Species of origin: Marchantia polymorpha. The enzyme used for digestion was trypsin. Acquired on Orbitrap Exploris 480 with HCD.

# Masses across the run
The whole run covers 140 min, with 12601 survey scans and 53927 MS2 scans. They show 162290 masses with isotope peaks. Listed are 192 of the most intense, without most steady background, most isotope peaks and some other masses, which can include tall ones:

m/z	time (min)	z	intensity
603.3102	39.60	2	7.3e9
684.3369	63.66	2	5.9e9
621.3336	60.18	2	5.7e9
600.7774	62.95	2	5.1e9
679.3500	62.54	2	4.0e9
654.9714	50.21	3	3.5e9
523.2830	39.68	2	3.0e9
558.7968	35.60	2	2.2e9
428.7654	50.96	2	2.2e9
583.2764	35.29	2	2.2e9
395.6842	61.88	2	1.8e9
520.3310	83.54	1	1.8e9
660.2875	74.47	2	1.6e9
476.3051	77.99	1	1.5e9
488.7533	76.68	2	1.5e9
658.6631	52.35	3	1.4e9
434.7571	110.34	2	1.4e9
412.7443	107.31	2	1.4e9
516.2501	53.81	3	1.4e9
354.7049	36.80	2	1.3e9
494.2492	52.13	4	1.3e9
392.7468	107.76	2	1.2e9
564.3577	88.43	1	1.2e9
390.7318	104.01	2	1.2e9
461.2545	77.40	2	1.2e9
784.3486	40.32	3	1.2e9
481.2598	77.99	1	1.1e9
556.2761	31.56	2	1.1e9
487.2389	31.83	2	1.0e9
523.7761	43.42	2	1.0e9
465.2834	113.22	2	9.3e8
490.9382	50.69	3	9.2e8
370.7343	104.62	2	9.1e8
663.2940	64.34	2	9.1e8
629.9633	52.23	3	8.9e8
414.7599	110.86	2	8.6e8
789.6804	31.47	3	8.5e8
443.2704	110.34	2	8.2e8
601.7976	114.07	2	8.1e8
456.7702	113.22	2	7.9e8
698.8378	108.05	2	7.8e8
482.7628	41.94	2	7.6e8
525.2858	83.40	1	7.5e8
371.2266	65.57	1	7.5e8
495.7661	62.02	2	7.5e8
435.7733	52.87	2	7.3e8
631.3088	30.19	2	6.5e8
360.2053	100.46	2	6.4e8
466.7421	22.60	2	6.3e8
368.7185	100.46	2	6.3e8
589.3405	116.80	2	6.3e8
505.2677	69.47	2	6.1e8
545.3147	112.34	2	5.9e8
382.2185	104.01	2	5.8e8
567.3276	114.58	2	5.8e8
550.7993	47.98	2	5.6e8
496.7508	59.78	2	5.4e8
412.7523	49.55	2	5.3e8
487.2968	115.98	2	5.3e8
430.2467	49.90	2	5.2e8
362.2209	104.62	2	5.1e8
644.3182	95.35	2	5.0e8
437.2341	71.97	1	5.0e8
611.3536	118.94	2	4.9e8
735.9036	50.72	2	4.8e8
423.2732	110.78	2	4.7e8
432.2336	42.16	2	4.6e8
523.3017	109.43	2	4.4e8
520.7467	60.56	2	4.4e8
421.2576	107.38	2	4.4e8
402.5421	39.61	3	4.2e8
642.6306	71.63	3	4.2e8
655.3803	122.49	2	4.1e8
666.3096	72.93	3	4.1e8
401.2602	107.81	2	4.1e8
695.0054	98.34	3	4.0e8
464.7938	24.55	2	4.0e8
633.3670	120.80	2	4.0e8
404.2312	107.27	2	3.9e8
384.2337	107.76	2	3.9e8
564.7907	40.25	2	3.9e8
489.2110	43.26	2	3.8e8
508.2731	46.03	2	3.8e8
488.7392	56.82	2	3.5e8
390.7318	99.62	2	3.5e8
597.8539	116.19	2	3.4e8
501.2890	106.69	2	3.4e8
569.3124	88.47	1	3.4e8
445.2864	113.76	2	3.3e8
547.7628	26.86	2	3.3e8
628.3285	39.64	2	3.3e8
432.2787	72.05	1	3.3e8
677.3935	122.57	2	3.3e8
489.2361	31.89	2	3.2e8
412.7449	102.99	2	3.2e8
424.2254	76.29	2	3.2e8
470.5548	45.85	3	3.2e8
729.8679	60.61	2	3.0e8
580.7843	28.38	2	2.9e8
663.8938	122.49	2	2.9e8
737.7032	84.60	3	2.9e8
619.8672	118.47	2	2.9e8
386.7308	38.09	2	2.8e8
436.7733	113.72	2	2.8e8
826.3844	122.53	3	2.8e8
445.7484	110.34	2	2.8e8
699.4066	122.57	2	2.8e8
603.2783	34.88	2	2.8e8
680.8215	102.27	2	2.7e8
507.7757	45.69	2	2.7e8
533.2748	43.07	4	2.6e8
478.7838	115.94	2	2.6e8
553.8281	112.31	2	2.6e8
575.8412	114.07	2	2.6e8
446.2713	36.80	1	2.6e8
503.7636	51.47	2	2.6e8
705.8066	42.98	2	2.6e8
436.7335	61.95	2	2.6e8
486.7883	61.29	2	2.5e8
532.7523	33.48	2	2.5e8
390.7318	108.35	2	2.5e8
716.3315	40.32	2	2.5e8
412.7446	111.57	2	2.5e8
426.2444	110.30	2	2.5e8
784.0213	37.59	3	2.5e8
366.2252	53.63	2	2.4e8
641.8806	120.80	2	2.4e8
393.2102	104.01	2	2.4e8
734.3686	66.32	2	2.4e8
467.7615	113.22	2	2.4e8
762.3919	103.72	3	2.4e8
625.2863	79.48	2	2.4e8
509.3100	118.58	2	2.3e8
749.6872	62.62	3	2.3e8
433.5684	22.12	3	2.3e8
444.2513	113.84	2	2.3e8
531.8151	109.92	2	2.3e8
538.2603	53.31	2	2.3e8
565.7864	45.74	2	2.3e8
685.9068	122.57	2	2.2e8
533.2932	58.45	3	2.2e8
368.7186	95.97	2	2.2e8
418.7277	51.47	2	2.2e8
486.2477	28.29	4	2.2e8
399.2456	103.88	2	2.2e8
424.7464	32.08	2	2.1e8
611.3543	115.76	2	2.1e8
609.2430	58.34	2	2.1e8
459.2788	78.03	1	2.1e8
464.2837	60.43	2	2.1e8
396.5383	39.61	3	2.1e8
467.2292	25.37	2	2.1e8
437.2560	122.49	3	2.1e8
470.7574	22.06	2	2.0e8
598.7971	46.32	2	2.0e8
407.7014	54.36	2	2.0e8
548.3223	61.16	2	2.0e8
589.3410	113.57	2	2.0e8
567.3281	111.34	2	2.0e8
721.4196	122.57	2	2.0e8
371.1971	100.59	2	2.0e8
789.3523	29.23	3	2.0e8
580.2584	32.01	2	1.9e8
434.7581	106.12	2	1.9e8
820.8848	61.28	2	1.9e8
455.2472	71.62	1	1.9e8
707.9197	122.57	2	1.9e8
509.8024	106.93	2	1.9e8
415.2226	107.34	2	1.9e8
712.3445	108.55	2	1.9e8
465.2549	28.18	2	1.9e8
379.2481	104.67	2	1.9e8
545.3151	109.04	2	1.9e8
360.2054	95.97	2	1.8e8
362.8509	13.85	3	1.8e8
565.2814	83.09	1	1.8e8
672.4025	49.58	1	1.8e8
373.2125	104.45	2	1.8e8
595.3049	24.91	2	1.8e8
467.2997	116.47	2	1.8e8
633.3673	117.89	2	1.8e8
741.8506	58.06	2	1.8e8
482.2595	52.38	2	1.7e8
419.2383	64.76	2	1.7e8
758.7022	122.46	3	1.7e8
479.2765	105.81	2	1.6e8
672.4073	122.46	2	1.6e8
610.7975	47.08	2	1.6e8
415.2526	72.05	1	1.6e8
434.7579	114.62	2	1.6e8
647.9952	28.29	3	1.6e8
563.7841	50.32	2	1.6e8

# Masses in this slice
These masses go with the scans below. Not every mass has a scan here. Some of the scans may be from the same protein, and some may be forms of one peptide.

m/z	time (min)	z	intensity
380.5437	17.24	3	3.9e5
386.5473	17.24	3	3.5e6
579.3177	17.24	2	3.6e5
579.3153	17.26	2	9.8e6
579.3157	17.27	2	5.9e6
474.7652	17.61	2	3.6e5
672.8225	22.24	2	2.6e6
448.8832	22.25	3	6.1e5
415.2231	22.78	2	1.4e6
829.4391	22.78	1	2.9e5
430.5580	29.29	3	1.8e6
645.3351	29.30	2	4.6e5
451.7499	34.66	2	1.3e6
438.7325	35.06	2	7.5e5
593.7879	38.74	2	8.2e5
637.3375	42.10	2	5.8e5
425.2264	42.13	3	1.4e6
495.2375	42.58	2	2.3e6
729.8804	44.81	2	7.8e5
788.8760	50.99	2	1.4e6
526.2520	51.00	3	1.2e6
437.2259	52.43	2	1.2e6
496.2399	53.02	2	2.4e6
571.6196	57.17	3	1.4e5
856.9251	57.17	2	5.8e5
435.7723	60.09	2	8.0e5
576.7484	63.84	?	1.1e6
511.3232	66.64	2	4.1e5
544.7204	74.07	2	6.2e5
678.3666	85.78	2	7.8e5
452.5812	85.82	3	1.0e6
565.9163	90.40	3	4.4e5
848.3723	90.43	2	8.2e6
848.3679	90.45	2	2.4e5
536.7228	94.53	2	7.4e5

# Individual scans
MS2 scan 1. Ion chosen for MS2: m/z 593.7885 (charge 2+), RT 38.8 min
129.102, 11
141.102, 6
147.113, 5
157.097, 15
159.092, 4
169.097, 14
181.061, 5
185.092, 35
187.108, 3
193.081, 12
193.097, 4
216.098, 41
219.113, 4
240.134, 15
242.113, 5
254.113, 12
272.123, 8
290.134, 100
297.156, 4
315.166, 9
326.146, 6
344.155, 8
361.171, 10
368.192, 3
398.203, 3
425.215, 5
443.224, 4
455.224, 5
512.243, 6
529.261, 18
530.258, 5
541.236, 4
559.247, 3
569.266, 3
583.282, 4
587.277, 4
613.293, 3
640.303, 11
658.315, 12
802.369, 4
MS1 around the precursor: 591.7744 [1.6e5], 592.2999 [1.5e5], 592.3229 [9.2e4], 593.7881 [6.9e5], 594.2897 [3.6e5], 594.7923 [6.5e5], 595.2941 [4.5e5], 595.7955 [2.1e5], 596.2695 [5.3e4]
Top hit: SQVSGAGAPAAPSS
P(correct): 0.99
Marked peaks:
- internal AP-CO, 141.102
- internal PS-CO, 157.097
- internal AP, 169.097
- internal PS, 185.092
- internal VS, 187.108
- y2, 193.081
- b2, 216.098
- internal APA, 240.134
- y3-H2O, 272.123
- y3, 290.134
- b3-H2O, 297.156
- b3, 315.166
- y4, 361.171
- b6-H2O, 512.243
- y6, 529.261
- b6, 530.258
- b7-H2O, 569.266
- b7, 587.277
- b8-H2O, 640.303
- b8, 658.315

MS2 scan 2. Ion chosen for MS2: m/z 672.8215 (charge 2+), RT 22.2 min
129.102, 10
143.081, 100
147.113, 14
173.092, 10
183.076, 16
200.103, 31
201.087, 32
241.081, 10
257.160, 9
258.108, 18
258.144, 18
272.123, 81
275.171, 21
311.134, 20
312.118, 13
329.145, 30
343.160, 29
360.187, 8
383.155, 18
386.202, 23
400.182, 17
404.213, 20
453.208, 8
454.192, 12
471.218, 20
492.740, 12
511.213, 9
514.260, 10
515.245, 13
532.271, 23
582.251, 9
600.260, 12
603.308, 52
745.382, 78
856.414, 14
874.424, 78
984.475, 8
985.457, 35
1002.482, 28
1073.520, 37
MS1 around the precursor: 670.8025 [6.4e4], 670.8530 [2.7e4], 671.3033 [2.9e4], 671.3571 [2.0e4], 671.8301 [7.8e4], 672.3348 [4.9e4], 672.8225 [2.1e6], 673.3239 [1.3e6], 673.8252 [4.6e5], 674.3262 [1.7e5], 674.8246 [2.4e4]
Top hit: AAEAQEAAAQEQK
P(correct): 0.99
Marked peaks:
- y1-H2O, 129.102
- b2, 143.081
- y1, 147.113
- internal AE-CO, 173.092
- internal AE-H2O, 183.076
- internal AQ, 200.103
- internal AE, 201.087
- y2-H2O, 257.160
- internal QE, 258.108
- y2-NH3, 258.144
- b3, 272.123
- y2, 275.171
- internal EAQ-H2O, 311.134
- internal EAQ, 329.145
- b4, 343.160
- y3-H2O, 386.202
- internal AEAQ, 400.182
- y3, 404.213
- b5-H2O, 453.208
- b5-NH3, 454.192
- b5, 471.218
- y9-H2O++, 492.740
- y4-H2O, 514.260
- y4-NH3, 515.245
- y4, 532.271
- b6-H2O, 582.251
- b6, 600.260
- y5, 603.308
- y7, 745.382
- y8-H2O, 856.414
- y8, 874.424
- y9-H2O, 984.475
- y9-NH3, 985.457
- y9, 1002.482
- y10, 1073.520

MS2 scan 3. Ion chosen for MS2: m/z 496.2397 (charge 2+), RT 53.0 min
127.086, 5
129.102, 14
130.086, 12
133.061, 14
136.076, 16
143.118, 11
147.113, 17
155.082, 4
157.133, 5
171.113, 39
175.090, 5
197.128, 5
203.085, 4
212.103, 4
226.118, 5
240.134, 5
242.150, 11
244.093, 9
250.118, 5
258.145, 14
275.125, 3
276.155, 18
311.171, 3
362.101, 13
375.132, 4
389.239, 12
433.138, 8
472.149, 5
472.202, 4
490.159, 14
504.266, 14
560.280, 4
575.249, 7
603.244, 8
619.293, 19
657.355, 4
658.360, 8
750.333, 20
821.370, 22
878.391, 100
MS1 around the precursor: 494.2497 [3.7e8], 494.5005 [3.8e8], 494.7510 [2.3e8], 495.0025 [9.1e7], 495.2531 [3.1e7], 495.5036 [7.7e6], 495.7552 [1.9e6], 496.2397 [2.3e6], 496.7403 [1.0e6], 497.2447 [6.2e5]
Top hit: IGAMDDIEK
P(correct): 0.99
Marked peaks:
- y1-H2O, 129.102
- y1-NH3, 130.086
- a2, 143.118
- y1, 147.113
- b2, 171.113
- internal AM-CO, 175.090
- internal AM, 203.085
- b3, 242.150
- y2-H2O, 258.145
- y2, 276.155
- internal MDD, 362.101
- internal GAMD, 375.132
- y3, 389.239
- internal AMDD, 433.138
- y4, 504.266
- a6, 575.249
- b6, 603.244
- y5, 619.293
- y6, 750.333
- y7, 821.370
- y8, 878.391

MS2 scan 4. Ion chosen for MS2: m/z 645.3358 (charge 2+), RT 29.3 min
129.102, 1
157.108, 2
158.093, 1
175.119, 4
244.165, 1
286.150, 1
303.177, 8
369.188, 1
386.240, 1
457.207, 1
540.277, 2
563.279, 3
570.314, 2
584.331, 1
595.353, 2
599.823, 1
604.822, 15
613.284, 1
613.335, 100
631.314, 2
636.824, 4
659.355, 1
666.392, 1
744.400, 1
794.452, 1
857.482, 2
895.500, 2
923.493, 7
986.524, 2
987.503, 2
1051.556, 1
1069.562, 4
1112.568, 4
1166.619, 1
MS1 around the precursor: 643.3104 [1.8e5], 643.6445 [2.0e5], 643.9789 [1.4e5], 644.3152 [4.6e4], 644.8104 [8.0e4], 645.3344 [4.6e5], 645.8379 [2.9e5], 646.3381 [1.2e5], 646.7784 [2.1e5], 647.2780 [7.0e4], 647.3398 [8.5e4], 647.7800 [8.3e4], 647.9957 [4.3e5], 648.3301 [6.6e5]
Top hit: RM[+15.9949]ELIAQEQR
P(correct): 0.90
Marked peaks:
- y1-H2O, 157.108
- y1-NH3, 158.093
- y1, 175.119
- y2-NH3, 286.150
- y2, 303.177
- b3-CH4SO, 369.188
- b5-CH4SO, 595.353
- precursor-CH4SO++, 613.335
- y5, 631.314
- precursor-NH3++, 636.824
- b5, 659.355
- b6-CH4SO, 666.392
- y6, 744.400
- b7-CH4SO, 794.452
- y7, 857.482
- b8-CH4SO, 923.493
- y8, 986.524
- b9-CH4SO, 1051.556
- y9-CH4SO, 1069.562

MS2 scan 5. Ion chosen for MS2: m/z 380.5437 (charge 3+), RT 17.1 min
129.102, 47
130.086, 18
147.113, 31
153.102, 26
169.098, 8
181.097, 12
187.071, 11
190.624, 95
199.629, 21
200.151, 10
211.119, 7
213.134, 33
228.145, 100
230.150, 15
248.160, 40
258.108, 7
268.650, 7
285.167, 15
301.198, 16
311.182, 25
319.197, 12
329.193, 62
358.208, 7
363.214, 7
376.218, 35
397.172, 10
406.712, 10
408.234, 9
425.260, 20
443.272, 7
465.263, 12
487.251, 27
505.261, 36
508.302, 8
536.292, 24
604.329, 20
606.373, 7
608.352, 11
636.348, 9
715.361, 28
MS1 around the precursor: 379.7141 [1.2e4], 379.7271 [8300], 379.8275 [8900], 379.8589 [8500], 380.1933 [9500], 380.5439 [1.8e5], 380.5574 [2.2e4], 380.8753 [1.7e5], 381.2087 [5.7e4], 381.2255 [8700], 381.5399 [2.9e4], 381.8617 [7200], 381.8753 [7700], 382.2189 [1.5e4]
Top hit: RAT[-18.0106]PQVEGATK
P(correct): 0.55
Marked peaks:
- y1-H2O, 129.102
- y1-NH3, 130.086
- y1, 147.113
- internal T[-18.0106]P-CO, 153.102
- internal T[-18.0106]P, 181.097
- internal EG, 187.071
- a2, 200.151
- b2-NH3, 211.119
- b2, 228.145
- y2-H2O, 230.150
- y2, 248.160
- internal EGA, 258.108
- b5++, 268.650
- b3, 311.182
- y3, 319.197
- y4-H2O, 358.208
- y4, 376.218
- y8-NH3++, 406.712
- b4, 408.234
- y5-H2O, 487.251
- y5, 505.261
- a5, 508.302
- b5, 536.292
- y6, 604.329
- y7-NH3, 715.361

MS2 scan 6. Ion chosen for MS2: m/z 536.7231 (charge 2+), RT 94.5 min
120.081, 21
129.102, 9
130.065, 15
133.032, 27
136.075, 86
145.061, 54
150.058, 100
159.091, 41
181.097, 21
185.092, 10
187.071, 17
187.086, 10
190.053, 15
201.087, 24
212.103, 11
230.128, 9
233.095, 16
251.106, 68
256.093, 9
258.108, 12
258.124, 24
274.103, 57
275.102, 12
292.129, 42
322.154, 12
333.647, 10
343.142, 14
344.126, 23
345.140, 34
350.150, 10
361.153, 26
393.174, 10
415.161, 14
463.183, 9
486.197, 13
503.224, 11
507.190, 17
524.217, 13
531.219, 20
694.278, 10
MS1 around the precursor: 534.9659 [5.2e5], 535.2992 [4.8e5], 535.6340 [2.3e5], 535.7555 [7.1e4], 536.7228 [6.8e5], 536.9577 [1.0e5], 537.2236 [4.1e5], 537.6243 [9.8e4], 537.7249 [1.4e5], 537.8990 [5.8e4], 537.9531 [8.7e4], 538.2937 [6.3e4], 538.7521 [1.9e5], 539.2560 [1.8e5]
Top hit: SGEAWYQTM
P(correct): 0.99
Marked peaks:
- immonium Y, 136.075
- b2, 145.061
- y1, 150.058
- immonium W, 159.091
- internal GE, 187.071
- internal EA, 201.087
- internal AW-CO, 230.128
- y2-H2O, 233.095
- y2, 251.106
- b3-H2O, 256.093
- internal GEA, 258.108
- internal AW, 258.124
- b3, 274.103
- internal YQ, 292.129
- internal WY-CO, 322.154
- b4, 345.140
- internal WY, 350.150
- y3-H2O, 361.153
- internal YQT, 393.174
- a5, 503.224
- y4-H2O, 524.217
- b5, 531.219
- b6, 694.278

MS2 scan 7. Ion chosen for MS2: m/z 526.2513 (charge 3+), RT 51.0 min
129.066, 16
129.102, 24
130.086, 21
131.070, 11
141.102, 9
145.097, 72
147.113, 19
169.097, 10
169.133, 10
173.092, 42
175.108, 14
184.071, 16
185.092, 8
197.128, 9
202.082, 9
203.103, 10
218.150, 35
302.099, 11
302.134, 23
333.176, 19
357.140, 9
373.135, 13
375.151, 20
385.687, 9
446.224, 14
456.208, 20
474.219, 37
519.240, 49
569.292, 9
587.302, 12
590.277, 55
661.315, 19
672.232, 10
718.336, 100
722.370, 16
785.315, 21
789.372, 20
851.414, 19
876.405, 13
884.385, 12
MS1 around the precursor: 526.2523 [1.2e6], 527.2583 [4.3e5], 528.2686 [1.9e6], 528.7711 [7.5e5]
Top hit: TASDVINSAGAAGEDAK
P(correct): 0.99
Marked peaks:
- internal AG, 129.066
- y1-H2O, 129.102
- y1-NH3, 130.086
- a2, 145.097
- y1, 147.113
- b2, 173.092
- internal NS-H2O, 184.071
- internal NS, 202.082
- y2, 218.150
- internal GED, 302.099
- internal SDV, 302.134
- y3, 333.176
- b4-H2O, 357.140
- internal AGED, 373.135
- b4, 375.151
- a5, 446.224
- b5-H2O, 456.208
- b5, 474.219
- y5, 519.240
- b6-H2O, 569.292
- b6, 587.302
- y6, 590.277
- y7, 661.315
- y8, 718.336
- y9, 789.372
- y10, 876.405

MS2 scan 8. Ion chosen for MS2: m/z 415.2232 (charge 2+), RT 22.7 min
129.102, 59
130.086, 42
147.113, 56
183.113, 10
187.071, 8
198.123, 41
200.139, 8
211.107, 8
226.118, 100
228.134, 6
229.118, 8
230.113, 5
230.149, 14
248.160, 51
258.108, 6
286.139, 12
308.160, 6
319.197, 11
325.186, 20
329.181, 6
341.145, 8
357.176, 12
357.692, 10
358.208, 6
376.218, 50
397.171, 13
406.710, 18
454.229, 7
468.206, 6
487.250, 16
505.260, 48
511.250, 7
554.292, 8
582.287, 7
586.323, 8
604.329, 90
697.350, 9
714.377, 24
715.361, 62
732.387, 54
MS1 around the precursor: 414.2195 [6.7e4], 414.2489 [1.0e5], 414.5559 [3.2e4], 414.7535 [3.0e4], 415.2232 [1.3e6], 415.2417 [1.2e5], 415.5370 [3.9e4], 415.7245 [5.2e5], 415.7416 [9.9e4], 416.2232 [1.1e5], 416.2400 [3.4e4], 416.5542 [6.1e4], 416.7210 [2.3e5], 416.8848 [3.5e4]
Top hit: PQVEGATK
P(correct): 0.99
Marked peaks:
- y1-H2O, 129.102
- y1-NH3, 130.086
- y1, 147.113
- internal EG, 187.071
- a2, 198.123
- internal QV-CO, 200.139
- internal VE-H2O, 211.107
- b2, 226.118
- internal QV, 228.134
- internal VE, 229.118
- internal GAT, 230.113
- y2-H2O, 230.149
- y2, 248.160
- internal EGA, 258.108
- internal VEG, 286.139
- b3-NH3, 308.160
- y3, 319.197
- b3, 325.186
- internal QVE, 357.176
- y7-H2O++, 357.692
- y4-H2O, 358.208
- y4, 376.218
- precursor-NH3++, 406.710
- b4, 454.229
- y5-H2O, 487.250
- y5, 505.260
- b5, 511.250
- a6, 554.292
- b6, 582.287
- y6-H2O, 586.323
- y6, 604.329
- y7-H2O, 714.377
- y7-NH3, 715.361
- y7, 732.387

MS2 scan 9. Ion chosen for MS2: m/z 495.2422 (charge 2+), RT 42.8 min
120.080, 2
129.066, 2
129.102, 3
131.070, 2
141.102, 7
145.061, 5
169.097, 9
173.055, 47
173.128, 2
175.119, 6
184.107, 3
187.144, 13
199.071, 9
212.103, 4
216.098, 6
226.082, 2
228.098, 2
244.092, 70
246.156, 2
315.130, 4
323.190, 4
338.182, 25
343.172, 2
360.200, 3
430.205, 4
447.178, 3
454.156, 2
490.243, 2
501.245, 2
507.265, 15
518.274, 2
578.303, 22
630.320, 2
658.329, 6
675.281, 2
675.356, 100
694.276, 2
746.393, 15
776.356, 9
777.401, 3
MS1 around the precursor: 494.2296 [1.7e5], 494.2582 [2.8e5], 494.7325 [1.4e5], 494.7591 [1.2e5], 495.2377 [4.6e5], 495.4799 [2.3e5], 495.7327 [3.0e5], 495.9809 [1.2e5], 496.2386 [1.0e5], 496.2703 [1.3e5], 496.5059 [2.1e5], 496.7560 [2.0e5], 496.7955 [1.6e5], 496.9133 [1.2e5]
Top hit: DGAAPAFNAR
P(correct): 0.99
Marked peaks:
- immonium F, 120.080
- internal GA, 129.066
- internal AP-CO, 141.102
- a2, 145.061
- internal AP, 169.097
- b2, 173.055
- y1, 175.119
- a3, 216.098
- b3-H2O, 226.082
- b3, 244.092
- y2, 246.156
- b4, 315.130
- y6++, 338.182
- y3-NH3, 343.172
- y3, 360.200
- internal PAFN, 430.205
- y4-NH3, 490.243
- internal PAFNA, 501.245
- y4, 507.265
- y5, 578.303
- y6-NH3, 658.329
- y6, 675.356
- y7, 746.393

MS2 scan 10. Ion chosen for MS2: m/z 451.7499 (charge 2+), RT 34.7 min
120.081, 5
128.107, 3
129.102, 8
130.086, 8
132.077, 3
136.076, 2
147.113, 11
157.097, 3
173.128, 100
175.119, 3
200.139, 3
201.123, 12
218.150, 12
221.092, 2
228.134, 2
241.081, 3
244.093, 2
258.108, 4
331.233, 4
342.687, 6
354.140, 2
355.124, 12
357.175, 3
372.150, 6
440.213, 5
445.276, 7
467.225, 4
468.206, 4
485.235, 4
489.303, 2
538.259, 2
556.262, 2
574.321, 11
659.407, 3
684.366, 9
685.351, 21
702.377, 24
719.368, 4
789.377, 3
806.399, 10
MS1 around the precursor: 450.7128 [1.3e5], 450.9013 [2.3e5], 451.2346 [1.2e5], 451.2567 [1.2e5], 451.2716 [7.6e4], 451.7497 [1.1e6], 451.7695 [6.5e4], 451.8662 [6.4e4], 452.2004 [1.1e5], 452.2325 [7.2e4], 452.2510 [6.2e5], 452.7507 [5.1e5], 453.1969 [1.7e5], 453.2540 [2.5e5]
Top hit: SLQENLAK
P(correct): 0.99
Marked peaks:
- y1-H2O, 129.102
- y1-NH3, 130.086
- y1, 147.113
- a2, 173.128
- y2-H2O, 200.139
- b2, 201.123
- y2, 218.150
- internal NL, 228.134
- internal EN, 244.093
- internal QE, 258.108
- y3, 331.233
- y6-H2O++, 342.687
- internal QEN-H2O, 354.140
- internal ENL, 357.175
- internal QEN, 372.150
- b4-H2O, 440.213
- y4, 445.276
- internal LQEN, 485.235
- y5, 574.321
- y6-H2O, 684.366
- b6, 685.351
- y6, 702.377

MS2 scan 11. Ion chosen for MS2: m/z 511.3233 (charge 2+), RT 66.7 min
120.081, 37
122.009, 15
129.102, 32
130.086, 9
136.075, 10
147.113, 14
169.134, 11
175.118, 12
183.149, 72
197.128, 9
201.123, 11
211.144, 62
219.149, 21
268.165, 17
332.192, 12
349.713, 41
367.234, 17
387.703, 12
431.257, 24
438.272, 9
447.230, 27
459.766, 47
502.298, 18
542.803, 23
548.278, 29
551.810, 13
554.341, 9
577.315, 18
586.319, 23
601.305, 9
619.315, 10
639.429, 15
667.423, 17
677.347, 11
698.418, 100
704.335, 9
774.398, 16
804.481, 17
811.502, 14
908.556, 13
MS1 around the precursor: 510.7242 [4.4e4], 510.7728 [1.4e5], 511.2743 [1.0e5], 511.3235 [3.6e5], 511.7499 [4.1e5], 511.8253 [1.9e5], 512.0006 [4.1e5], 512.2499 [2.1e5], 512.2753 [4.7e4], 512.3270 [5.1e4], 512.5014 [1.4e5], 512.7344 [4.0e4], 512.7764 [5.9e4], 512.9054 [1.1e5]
Top hit: IPLPVAVANK
P(correct): 0.99
Marked peaks:
- y1-H2O, 129.102
- y1-NH3, 130.086
- y1, 147.113
- internal PV-CO, 169.134
- a2, 183.149
- internal PV, 197.128
- b2, 211.144
- internal PVA, 268.165
- y3, 332.192
- y7++, 349.713
- internal PVAV, 367.234
- y4, 431.257
- internal PVAVA, 438.272
- y5, 502.298
- y7, 698.418
- y8, 811.502
- y9, 908.556
Likely co-fragmented peptide: RVLGQLHGGPSSC[+45.9877]SATGTNR [z=4] - y1 175.118, y4 447.230, y5 548.278, b5 554.341, y6 619.315, b6 667.423, b7 804.481

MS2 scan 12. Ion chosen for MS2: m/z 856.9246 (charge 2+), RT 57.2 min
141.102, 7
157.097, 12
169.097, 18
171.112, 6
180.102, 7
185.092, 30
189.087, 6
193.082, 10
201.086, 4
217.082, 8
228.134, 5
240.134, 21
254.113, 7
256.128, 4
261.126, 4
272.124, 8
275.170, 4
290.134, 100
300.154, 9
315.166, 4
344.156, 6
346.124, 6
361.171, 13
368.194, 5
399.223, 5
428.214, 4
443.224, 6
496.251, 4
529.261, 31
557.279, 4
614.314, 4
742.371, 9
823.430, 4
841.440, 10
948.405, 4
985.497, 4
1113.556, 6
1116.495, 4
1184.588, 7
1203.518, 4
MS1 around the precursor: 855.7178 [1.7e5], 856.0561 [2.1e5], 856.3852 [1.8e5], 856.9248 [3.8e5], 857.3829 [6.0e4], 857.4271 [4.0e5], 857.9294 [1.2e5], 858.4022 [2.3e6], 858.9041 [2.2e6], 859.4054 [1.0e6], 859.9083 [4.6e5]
Relative to scan 1, this peptide measures about 526.27 Da heavier. Shared peaks include that scan's y2, y3, y4 and y6. Moved by the same mass: that scan's b2 to 742.371 (b7 here), b3 to 841.440 (b8 here), b7 to 1113.556 (b12 here), b8 to 1184.588 (b13 here).
Top hit: VAEVQSQVSGAGAPAAPSS
P(correct): 0.99
Marked peaks:
- internal AP-CO, 141.102
- internal PS-CO, 157.097
- internal AP, 169.097
- b2, 171.112
- internal PS, 185.092
- y2, 193.082
- internal AE, 201.086
- internal VQ, 228.134
- internal APA, 240.134
- internal APS, 256.128
- y3-H2O, 272.124
- y3, 290.134
- b3, 300.154
- internal VQS, 315.166
- internal QSQ, 344.156
- y4, 361.171
- b4, 399.223
- internal AEVQ, 428.214
- internal VQSQ, 443.224
- y6, 529.261
- b6, 614.314
- b7, 742.371
- b8-H2O, 823.430
- b8, 841.440
- b10, 985.497
- b12, 1113.556
- b13, 1184.588

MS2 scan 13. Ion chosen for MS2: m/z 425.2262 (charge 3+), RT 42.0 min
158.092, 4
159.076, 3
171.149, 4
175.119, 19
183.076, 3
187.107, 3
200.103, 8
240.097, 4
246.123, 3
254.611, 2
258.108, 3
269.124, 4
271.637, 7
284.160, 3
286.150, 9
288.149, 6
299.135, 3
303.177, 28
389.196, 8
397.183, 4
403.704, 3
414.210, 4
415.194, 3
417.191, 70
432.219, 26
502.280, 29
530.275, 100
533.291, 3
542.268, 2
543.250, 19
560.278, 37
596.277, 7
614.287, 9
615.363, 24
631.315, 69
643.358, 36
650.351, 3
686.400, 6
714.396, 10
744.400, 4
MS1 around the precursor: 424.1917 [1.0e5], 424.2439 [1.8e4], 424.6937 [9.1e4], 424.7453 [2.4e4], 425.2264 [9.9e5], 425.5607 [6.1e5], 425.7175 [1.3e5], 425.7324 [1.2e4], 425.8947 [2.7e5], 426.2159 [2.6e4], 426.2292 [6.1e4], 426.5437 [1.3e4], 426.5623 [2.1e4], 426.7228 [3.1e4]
Compared with scan 4, the neutral mass is about 16.00 Da lighter. Shared peaks include that scan's y1, y2, y5 and y6. Shifted by that mass: scan 4's b5 to 643.358.
Top hit: RMELIAQEQR
P(correct): 0.99
Marked peaks:
- y1-NH3, 158.092
- y1, 175.119
- internal AQ, 200.103
- internal QE-H2O, 240.097
- internal QE, 258.108
- y4-H2O++, 271.637
- y2-NH3, 286.150
- b2, 288.149
- y2, 303.177
- a3, 389.196
- y3-H2O, 414.210
- y3-NH3, 415.194
- b3, 417.191
- y3, 432.219
- a4, 502.280
- b4, 530.275
- y4-H2O, 542.268
- y4-NH3, 543.250
- y4, 560.278
- y5-NH3, 614.287
- a5, 615.363
- y5, 631.315
- b5, 643.358
- a6, 686.400
- b6, 714.396
- y6, 744.400

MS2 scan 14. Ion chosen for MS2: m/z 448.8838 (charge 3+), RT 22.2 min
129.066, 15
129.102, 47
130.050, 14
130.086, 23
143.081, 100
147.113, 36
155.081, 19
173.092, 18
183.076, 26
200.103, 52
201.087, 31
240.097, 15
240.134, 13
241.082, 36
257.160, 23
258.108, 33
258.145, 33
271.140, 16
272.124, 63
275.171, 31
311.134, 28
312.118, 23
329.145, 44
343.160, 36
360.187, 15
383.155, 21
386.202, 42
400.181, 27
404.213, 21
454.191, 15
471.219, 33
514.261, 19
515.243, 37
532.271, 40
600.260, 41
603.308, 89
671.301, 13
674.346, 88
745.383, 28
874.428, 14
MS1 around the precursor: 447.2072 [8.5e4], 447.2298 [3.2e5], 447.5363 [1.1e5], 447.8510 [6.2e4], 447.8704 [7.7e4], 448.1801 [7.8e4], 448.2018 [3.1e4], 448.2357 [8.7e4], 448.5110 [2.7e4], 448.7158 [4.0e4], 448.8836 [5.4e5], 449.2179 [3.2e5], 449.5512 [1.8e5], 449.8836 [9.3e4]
Same neutral mass as scan 2, at another charge and at about the same time. The peaks in common include that scan's b6, y1, y2, y3, y4, y5, y7 and y8.
Top hit: AAEAQEAAAQEQK
P(correct): 0.99
Marked peaks:
- y1-H2O, 129.102
- y1-NH3, 130.086
- b2, 143.081
- y1, 147.113
- internal AE-CO, 173.092
- internal AE-H2O, 183.076
- internal AQ, 200.103
- internal AE, 201.087
- internal QE-H2O, 240.097
- y2-H2O, 257.160
- internal QE, 258.108
- y2-NH3, 258.145
- internal AAQ, 271.140
- b3, 272.124
- y2, 275.171
- internal EAQ-H2O, 311.134
- internal EAQ, 329.145
- b4, 343.160
- y3-H2O, 386.202
- internal AEAQ, 400.181
- y3, 404.213
- b5-NH3, 454.191
- b5, 471.219
- y4-H2O, 514.261
- y4-NH3, 515.243
- y4, 532.271
- b6, 600.260
- y5, 603.308
- b7, 671.301
- y6, 674.346
- y7, 745.383
- y8, 874.428

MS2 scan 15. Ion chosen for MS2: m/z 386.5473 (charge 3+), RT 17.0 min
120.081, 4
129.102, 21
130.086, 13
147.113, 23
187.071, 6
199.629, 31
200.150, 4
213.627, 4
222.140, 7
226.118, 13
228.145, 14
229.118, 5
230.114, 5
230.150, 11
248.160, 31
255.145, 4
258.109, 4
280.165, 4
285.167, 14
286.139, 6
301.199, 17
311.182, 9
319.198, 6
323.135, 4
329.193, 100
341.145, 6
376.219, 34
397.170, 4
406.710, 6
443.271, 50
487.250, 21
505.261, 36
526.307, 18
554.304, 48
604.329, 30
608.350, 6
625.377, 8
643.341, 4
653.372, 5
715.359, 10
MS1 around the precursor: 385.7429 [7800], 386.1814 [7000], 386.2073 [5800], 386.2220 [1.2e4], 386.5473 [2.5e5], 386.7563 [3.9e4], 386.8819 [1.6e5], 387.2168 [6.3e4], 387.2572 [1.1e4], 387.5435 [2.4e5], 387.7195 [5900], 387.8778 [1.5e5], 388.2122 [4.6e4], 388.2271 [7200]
Compared with scan 8, this peptide measures about 328.19 Da heavier. Shared peaks include that scan's y1, y2, y3, y4, y5 and y6. Moved by the same mass: that scan's b2 to 554.304 (b5 here), b3 to 653.372 (b6 here).
Top hit: RATPQVEGATK
P(correct): 0.99
Marked peaks:
- y1-H2O, 129.102
- y1-NH3, 130.086
- y1, 147.113
- internal EG, 187.071
- a2, 200.150
- b4++, 213.627
- internal PQ, 226.118
- b2, 228.145
- internal VE, 229.118
- internal GAT, 230.114
- y2-H2O, 230.150
- y2, 248.160
- internal EGA, 258.109
- internal VEG, 286.139
- a3, 301.199
- b3-H2O, 311.182
- y3, 319.198
- b3, 329.193
- y4, 376.219
- y8-NH3++, 406.710
- y5-H2O, 487.250
- y5, 505.261
- a5, 526.307
- b5, 554.304
- y6, 604.329
- a6, 625.377
- b6, 653.372
- y7-NH3, 715.359

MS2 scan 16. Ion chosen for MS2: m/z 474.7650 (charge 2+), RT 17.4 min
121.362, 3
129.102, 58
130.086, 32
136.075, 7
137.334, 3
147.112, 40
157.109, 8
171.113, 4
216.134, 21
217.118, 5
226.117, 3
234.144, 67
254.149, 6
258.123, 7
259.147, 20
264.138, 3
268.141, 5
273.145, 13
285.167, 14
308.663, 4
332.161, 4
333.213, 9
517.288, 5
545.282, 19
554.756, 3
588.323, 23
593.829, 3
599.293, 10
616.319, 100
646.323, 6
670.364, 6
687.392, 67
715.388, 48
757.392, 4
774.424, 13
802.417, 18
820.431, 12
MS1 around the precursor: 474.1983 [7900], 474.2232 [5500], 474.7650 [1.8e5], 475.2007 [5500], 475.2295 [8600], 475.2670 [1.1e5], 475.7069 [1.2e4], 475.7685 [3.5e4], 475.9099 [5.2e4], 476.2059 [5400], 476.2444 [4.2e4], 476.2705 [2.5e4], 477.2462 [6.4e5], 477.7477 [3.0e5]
Top hit: RQPYAVSK
P(correct): 0.99
Marked peaks:
- y1-H2O, 129.102
- y1-NH3, 130.086
- immonium Y, 136.075
- y1, 147.112
- internal AV, 171.113
- y2-H2O, 216.134
- y2-NH3, 217.118
- internal QP, 226.117
- y2, 234.144
- b4-H2O++, 264.138
- b2-NH3, 268.141
- b4++, 273.145
- b2, 285.167
- b5++, 308.663
- internal PYA, 332.161
- y3, 333.213
- a4, 517.288
- b4, 545.282
- a5, 588.323
- b5-NH3, 599.293
- b5, 616.319
- a6, 687.392
- b6, 715.388
- a7, 774.424
- b7, 802.417

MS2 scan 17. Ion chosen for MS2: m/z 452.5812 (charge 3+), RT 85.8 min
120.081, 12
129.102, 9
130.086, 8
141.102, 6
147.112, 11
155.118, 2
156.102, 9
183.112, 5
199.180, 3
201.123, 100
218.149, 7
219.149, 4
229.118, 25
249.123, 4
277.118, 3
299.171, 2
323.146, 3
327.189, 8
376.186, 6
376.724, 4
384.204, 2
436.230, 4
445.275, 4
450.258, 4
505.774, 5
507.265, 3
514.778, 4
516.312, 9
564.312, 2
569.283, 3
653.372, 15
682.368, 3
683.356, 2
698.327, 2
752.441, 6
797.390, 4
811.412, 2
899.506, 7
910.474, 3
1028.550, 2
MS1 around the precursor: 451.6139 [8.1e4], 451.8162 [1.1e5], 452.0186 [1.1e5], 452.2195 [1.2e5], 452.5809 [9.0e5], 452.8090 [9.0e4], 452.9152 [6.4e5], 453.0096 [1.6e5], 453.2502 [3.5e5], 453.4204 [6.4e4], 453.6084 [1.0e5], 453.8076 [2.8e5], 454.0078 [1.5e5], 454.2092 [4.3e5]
Top hit: DIVEFVHANIAK
P(correct): 0.99
Marked peaks:
- immonium F, 120.081
- y1-H2O, 129.102
- y1-NH3, 130.086
- y1, 147.112
- a2, 201.123
- y2, 218.149
- b2, 229.118
- internal EF-CO, 249.123
- internal EF, 277.118
- internal ANI, 299.171
- internal HAN, 323.146
- y6++, 327.189
- internal VEF, 376.186
- y7++, 376.724
- internal FVH, 384.204
- internal HANI, 436.230
- y4, 445.275
- y8++, 450.258
- y9-H2O++, 505.774
- y9++, 514.778
- y5, 516.312
- y10++, 564.312
- y6, 653.372
- y7, 752.441
- y8, 899.506
- y9, 1028.550

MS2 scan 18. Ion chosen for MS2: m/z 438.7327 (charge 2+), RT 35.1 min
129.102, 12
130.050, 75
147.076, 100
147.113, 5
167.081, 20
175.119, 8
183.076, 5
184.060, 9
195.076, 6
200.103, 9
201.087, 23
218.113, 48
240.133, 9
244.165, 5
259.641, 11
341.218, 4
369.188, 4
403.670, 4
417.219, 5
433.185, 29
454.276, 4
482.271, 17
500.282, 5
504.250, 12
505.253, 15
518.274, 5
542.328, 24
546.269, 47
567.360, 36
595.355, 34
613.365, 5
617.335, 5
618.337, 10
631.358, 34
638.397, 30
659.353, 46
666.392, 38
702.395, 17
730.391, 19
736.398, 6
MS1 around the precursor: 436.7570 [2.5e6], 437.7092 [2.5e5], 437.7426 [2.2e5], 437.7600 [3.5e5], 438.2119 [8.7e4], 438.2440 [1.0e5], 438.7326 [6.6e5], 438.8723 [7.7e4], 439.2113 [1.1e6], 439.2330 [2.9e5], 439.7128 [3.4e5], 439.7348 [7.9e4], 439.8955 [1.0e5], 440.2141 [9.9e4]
Top hit: RM[+15.9949]ELIAQ
P(correct): 0.98
Marked peaks:
- y1-NH3, 130.050
- y1, 147.076
- y2-H2O, 200.103
- y2-NH3, 201.087
- y2, 218.113
- b3-CH4SO, 369.188
- b3, 433.185
- b4-CH4SO, 482.271
- a4, 518.274
- b4, 546.269
- b5-CH4SO, 595.355
- a5, 631.358
- b5, 659.353
- b6-CH4SO, 666.392
- a6, 702.395
- b6, 730.391

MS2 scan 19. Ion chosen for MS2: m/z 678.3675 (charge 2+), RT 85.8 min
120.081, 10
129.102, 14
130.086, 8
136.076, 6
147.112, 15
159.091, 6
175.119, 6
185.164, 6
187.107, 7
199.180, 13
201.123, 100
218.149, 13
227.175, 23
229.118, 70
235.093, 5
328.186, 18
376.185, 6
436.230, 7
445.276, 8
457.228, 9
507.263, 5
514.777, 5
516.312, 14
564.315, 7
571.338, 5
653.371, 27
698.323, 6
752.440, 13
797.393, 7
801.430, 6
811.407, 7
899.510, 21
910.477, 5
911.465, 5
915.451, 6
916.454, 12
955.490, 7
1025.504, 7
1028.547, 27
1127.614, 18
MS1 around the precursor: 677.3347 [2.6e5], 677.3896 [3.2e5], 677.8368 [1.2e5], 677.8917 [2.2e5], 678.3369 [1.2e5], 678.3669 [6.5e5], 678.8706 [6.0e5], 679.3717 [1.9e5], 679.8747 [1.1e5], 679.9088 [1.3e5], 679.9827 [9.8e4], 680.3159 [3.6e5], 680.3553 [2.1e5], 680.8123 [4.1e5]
Same neutral mass as scan 17, at another charge and at about the same time. Recurring here: that scan's y4, y5, y6, y7, y8, y9, y9++ and y10++.
Top hit: DIVEFVHANIAK
P(correct): 0.99
Marked peaks:
- immonium F, 120.081
- y1-H2O, 129.102
- y1-NH3, 130.086
- y1, 147.112
- a2, 201.123
- y2, 218.149
- b2, 229.118
- b3, 328.186
- internal VEF, 376.185
- internal HANI, 436.230
- y4, 445.276
- b4, 457.228
- y9++, 514.777
- y5, 516.312
- y10++, 564.315
- y6, 653.371
- y7, 752.440
- y8, 899.510
- b8, 911.465
- b9, 1025.504
- y9, 1028.547
- y10, 1127.614

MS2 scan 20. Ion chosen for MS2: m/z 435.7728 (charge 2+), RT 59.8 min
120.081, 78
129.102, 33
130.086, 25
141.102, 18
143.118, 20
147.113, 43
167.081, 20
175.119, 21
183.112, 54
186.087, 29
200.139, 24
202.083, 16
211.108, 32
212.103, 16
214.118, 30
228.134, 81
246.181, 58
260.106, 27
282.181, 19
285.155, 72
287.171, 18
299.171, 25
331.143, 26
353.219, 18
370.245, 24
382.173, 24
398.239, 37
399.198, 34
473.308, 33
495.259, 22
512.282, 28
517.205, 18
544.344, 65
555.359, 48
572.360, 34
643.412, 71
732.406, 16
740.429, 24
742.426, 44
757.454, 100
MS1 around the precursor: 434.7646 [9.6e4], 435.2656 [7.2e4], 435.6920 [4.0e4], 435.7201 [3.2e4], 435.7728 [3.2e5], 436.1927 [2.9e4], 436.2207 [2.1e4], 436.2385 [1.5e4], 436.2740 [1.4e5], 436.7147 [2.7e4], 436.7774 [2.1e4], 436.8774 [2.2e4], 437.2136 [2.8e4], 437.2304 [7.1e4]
Top hit: LNVANIVK
P(correct): 0.98
Marked peaks:
- y1-H2O, 129.102
- y1-NH3, 130.086
- y1, 147.113
- internal AN, 186.087
- a2, 200.139
- b2-NH3, 211.108
- internal NV, 214.118
- b2, 228.134
- y2, 246.181
- internal NVA, 285.155
- internal ANI, 299.171
- a4, 370.245
- b4, 398.239
- internal NVAN, 399.198
- y4, 473.308
- b5-NH3, 495.259
- b5, 512.282
- y5, 544.344
- y6, 643.412
- y7-NH3, 740.429
- y7, 757.454

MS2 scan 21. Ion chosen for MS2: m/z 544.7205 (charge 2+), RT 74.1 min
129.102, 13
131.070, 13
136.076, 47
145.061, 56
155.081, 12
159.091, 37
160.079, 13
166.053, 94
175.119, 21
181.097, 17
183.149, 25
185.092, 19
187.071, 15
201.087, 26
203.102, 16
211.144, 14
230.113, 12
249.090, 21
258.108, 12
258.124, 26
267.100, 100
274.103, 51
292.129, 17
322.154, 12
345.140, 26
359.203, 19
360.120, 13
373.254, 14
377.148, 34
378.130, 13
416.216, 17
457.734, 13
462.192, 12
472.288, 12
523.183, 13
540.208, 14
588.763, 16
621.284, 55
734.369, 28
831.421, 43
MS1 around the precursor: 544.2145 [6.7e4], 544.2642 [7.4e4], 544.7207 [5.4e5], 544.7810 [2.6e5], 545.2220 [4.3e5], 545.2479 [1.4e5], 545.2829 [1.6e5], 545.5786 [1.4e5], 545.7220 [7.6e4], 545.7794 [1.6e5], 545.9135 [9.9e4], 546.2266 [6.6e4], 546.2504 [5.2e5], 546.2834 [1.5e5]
Compared with scan 6, this peptide measures about 15.99 Da heavier. Shared peaks include scan 6's b2, b3 and b4. Moved by the same mass: scan 6's y1 to 166.053, y2 to 267.100.
Top hit: SGEAWYQTM[+15.9949]
P(correct): 0.99
Marked peaks:
- immonium Y, 136.076
- b2, 145.061
- immonium W, 159.091
- y1, 166.053
- internal GE, 187.071
- internal EA, 201.087
- y2-CH4SO, 203.102
- internal QT, 230.113
- y2-H2O, 249.090
- internal GEA, 258.108
- internal AW, 258.124
- y2, 267.100
- b3, 274.103
- internal YQ, 292.129
- b4, 345.140
- y3-H2O, 377.148
- y3-NH3, 378.130
- y4-H2O, 540.208

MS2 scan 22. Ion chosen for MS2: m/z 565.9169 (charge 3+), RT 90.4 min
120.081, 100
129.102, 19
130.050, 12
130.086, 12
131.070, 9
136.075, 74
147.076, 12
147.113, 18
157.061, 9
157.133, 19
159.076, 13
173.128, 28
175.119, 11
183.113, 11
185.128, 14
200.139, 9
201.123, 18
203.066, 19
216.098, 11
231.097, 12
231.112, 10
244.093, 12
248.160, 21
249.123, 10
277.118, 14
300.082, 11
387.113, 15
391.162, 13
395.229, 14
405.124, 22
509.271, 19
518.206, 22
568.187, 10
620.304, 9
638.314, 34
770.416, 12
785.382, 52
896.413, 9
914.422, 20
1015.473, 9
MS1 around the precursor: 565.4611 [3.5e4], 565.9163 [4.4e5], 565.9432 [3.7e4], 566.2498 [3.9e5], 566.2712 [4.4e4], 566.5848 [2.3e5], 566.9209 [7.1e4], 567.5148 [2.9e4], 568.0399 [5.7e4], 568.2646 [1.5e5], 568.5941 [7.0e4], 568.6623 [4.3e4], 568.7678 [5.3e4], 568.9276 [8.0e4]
Top hit: ISDSDYTEFENFTK
P(correct): 0.99
Marked peaks:
- immonium F, 120.081
- y1-H2O, 129.102
- y1-NH3, 130.086
- immonium Y, 136.075
- y1, 147.113
- a2, 173.128
- b2-H2O, 183.113
- b2, 201.123
- internal SD, 203.066
- internal EN-CO, 216.098
- internal TE, 231.097
- internal FT-H2O, 231.112
- internal EN, 244.093
- y2, 248.160
- internal FT, 249.123
- internal EF, 277.118
- internal FEN, 391.162
- y3, 395.229
- internal SDSD, 405.124
- y4, 509.271
- b5, 518.206
- y5-H2O, 620.304
- y5, 638.314
- y6, 785.382
- y7-H2O, 896.413
- y7, 914.422
- y8, 1015.473

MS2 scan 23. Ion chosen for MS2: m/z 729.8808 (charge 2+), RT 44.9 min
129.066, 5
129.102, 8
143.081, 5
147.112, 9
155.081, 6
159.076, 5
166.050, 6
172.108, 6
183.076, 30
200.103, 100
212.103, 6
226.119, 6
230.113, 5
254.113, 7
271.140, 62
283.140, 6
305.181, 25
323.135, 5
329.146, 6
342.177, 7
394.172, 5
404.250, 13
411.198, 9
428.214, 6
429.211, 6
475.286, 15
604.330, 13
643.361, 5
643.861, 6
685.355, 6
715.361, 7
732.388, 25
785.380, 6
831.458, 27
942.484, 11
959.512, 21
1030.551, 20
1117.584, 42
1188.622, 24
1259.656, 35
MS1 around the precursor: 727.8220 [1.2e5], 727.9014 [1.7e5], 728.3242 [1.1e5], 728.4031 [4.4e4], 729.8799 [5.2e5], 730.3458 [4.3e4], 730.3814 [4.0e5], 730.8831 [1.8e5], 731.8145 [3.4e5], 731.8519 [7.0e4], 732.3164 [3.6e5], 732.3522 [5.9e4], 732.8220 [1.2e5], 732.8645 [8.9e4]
Top hit: AQAASAQVQEAVSAK
P(correct): 0.99
Marked peaks:
- y1-H2O, 129.102
- internal AA, 143.081
- y1, 147.112
- internal AS, 159.076
- a2, 172.108
- b2-NH3, 183.076
- b2, 200.103
- internal AAS-H2O, 212.103
- internal AAS, 230.113
- b3-NH3, 254.113
- b3, 271.140
- y3, 305.181
- internal QEA, 329.146
- b4, 342.177
- y4, 404.250
- b5-H2O, 411.198
- internal VQEA, 428.214
- b5, 429.211
- y5, 475.286
- y6, 604.330
- y14-H2O++, 685.355
- y7-NH3, 715.361
- y7, 732.388
- y8, 831.458
- y9-NH3, 942.484
- y9, 959.512
- y10, 1030.551
- y11, 1117.584
- y12, 1188.622
- y13, 1259.656

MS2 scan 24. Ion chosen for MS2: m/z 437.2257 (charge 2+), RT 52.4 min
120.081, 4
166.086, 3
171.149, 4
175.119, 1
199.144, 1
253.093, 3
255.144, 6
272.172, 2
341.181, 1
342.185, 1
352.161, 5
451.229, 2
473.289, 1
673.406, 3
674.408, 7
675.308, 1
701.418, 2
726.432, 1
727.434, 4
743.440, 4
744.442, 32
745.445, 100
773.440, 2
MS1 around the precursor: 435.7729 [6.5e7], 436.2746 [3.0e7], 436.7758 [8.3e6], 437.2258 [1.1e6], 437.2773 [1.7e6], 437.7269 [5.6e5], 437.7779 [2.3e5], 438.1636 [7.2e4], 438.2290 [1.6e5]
Top hit: VVDHVGTF
P(correct): 0.60
Marked peaks:
- immonium F, 120.081
- y1, 166.086
- a2, 171.149
- b2, 199.144
- b4, 451.229
- y6, 675.308

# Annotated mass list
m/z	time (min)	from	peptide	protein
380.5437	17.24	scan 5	RAT[-18.0106]PQVEGATK (uncertain)	Large ribosomal subunit protein uL4 C-terminal domain-containing protein (A0A176W4M1), if the peptide is right
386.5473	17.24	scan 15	RATPQVEGATK	Large ribosomal subunit protein uL4 C-terminal domain-containing protein (A0A176W4M1)
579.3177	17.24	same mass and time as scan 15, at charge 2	RATPQVEGATK	Large ribosomal subunit protein uL4 C-terminal domain-containing protein (A0A176W4M1)
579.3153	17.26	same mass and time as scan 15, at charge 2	RATPQVEGATK	Large ribosomal subunit protein uL4 C-terminal domain-containing protein (A0A176W4M1)
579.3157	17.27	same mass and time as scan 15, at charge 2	RATPQVEGATK	Large ribosomal subunit protein uL4 C-terminal domain-containing protein (A0A176W4M1)
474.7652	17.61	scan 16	RQPYAVSK	Large ribosomal subunit protein uL4 C-terminal domain-containing protein (A0A176W4M1)
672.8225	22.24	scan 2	AAEAQEAAAQEQK	Uncharacterized protein (A0A176WA71)
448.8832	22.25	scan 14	AAEAQEAAAQEQK	Uncharacterized protein (A0A176WA71)
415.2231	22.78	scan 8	PQVEGATK	Large ribosomal subunit protein uL4 C-terminal domain-containing protein (A0A176W4M1)
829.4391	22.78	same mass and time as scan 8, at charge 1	PQVEGATK	Large ribosomal subunit protein uL4 C-terminal domain-containing protein (A0A176W4M1)
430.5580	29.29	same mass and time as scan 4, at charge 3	RM[+15.9949]ELIAQEQR	Large ribosomal subunit protein uL4 C-terminal domain-containing protein (A0A176W4M1)
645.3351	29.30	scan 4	RM[+15.9949]ELIAQEQR	Large ribosomal subunit protein uL4 C-terminal domain-containing protein (A0A176W4M1)
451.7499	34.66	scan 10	SLQENLAK	Uncharacterized protein (A0A176WA71)
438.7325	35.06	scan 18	RM[+15.9949]ELIAQ	Large ribosomal subunit protein uL4 C-terminal domain-containing protein (A0A176W4M1)
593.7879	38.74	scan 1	SQVSGAGAPAAPSS	Uncharacterized protein (A0A176WA71)
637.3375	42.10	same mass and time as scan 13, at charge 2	RMELIAQEQR	Large ribosomal subunit protein uL4 C-terminal domain-containing protein (A0A176W4M1)
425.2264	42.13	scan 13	RMELIAQEQR	Large ribosomal subunit protein uL4 C-terminal domain-containing protein (A0A176W4M1)
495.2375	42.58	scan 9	DGAAPAFNAR	Uncharacterized protein (A0A176WA71)
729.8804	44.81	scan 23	AQAASAQVQEAVSAK	Uncharacterized protein (A0A176WA71)
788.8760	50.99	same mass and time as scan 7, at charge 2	TASDVINSAGAAGEDAK	Uncharacterized protein (A0A176WA71)
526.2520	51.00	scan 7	TASDVINSAGAAGEDAK	Uncharacterized protein (A0A176WA71)
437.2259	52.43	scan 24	VVDHVGTF (uncertain)	Uncharacterized protein (A0A176WA71), if the peptide is right
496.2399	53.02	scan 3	IGAMDDIEK	Large ribosomal subunit protein uL4 C-terminal domain-containing protein (A0A176W4M1)
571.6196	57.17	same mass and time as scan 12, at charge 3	VAEVQSQVSGAGAPAAPSS	Uncharacterized protein (A0A176WA71)
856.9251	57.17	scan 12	VAEVQSQVSGAGAPAAPSS	Uncharacterized protein (A0A176WA71)
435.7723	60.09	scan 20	LNVANIVK	Uncharacterized protein (A0A176WA71)
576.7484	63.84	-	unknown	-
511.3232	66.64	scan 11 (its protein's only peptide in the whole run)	IPLPVAVANK	Glutamine synthetase (A0A176VH20) (rests on one peptide)
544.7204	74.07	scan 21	SGEAWYQTM[+15.9949]	Large ribosomal subunit protein uL4 C-terminal domain-containing protein (A0A176W4M1)
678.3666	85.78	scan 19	DIVEFVHANIAK	Large ribosomal subunit protein uL4 C-terminal domain-containing protein (A0A176W4M1)
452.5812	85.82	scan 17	DIVEFVHANIAK	Large ribosomal subunit protein uL4 C-terminal domain-containing protein (A0A176W4M1)
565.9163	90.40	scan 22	ISDSDYTEFENFTK	Large ribosomal subunit protein uL4 C-terminal domain-containing protein (A0A176W4M1)
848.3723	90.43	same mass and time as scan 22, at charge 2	ISDSDYTEFENFTK	Large ribosomal subunit protein uL4 C-terminal domain-containing protein (A0A176W4M1)
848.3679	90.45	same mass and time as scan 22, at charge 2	ISDSDYTEFENFTK	Large ribosomal subunit protein uL4 C-terminal domain-containing protein (A0A176W4M1)
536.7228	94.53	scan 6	SGEAWYQTM	Large ribosomal subunit protein uL4 C-terminal domain-containing protein (A0A176W4M1)

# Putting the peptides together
- Scans 1, 2, 7, 9, 10, 12, 14, 20 and 23: 8 peptides of Uncharacterized protein (AXG93_773s1690, A0A176WA71). These scans cover residues 21-37, 48-55, 104-111, 170-179, 237-264 and 292-310 of its 310 residues. Scan 24 may belong here too.
- Scans 3, 4, 6, 8, 13, 15, 16, 17, 18, 19, 21 and 22: 9 peptides of Large ribosomal subunit protein uL4 C-terminal domain-containing protein (AXG93_2779s1090, A0A176W4M1). These scans cover residues 36-47, 50-57, 175-183, 339-348, 360-370 and 376-398 of its 404 residues. Scan 5 may belong here too.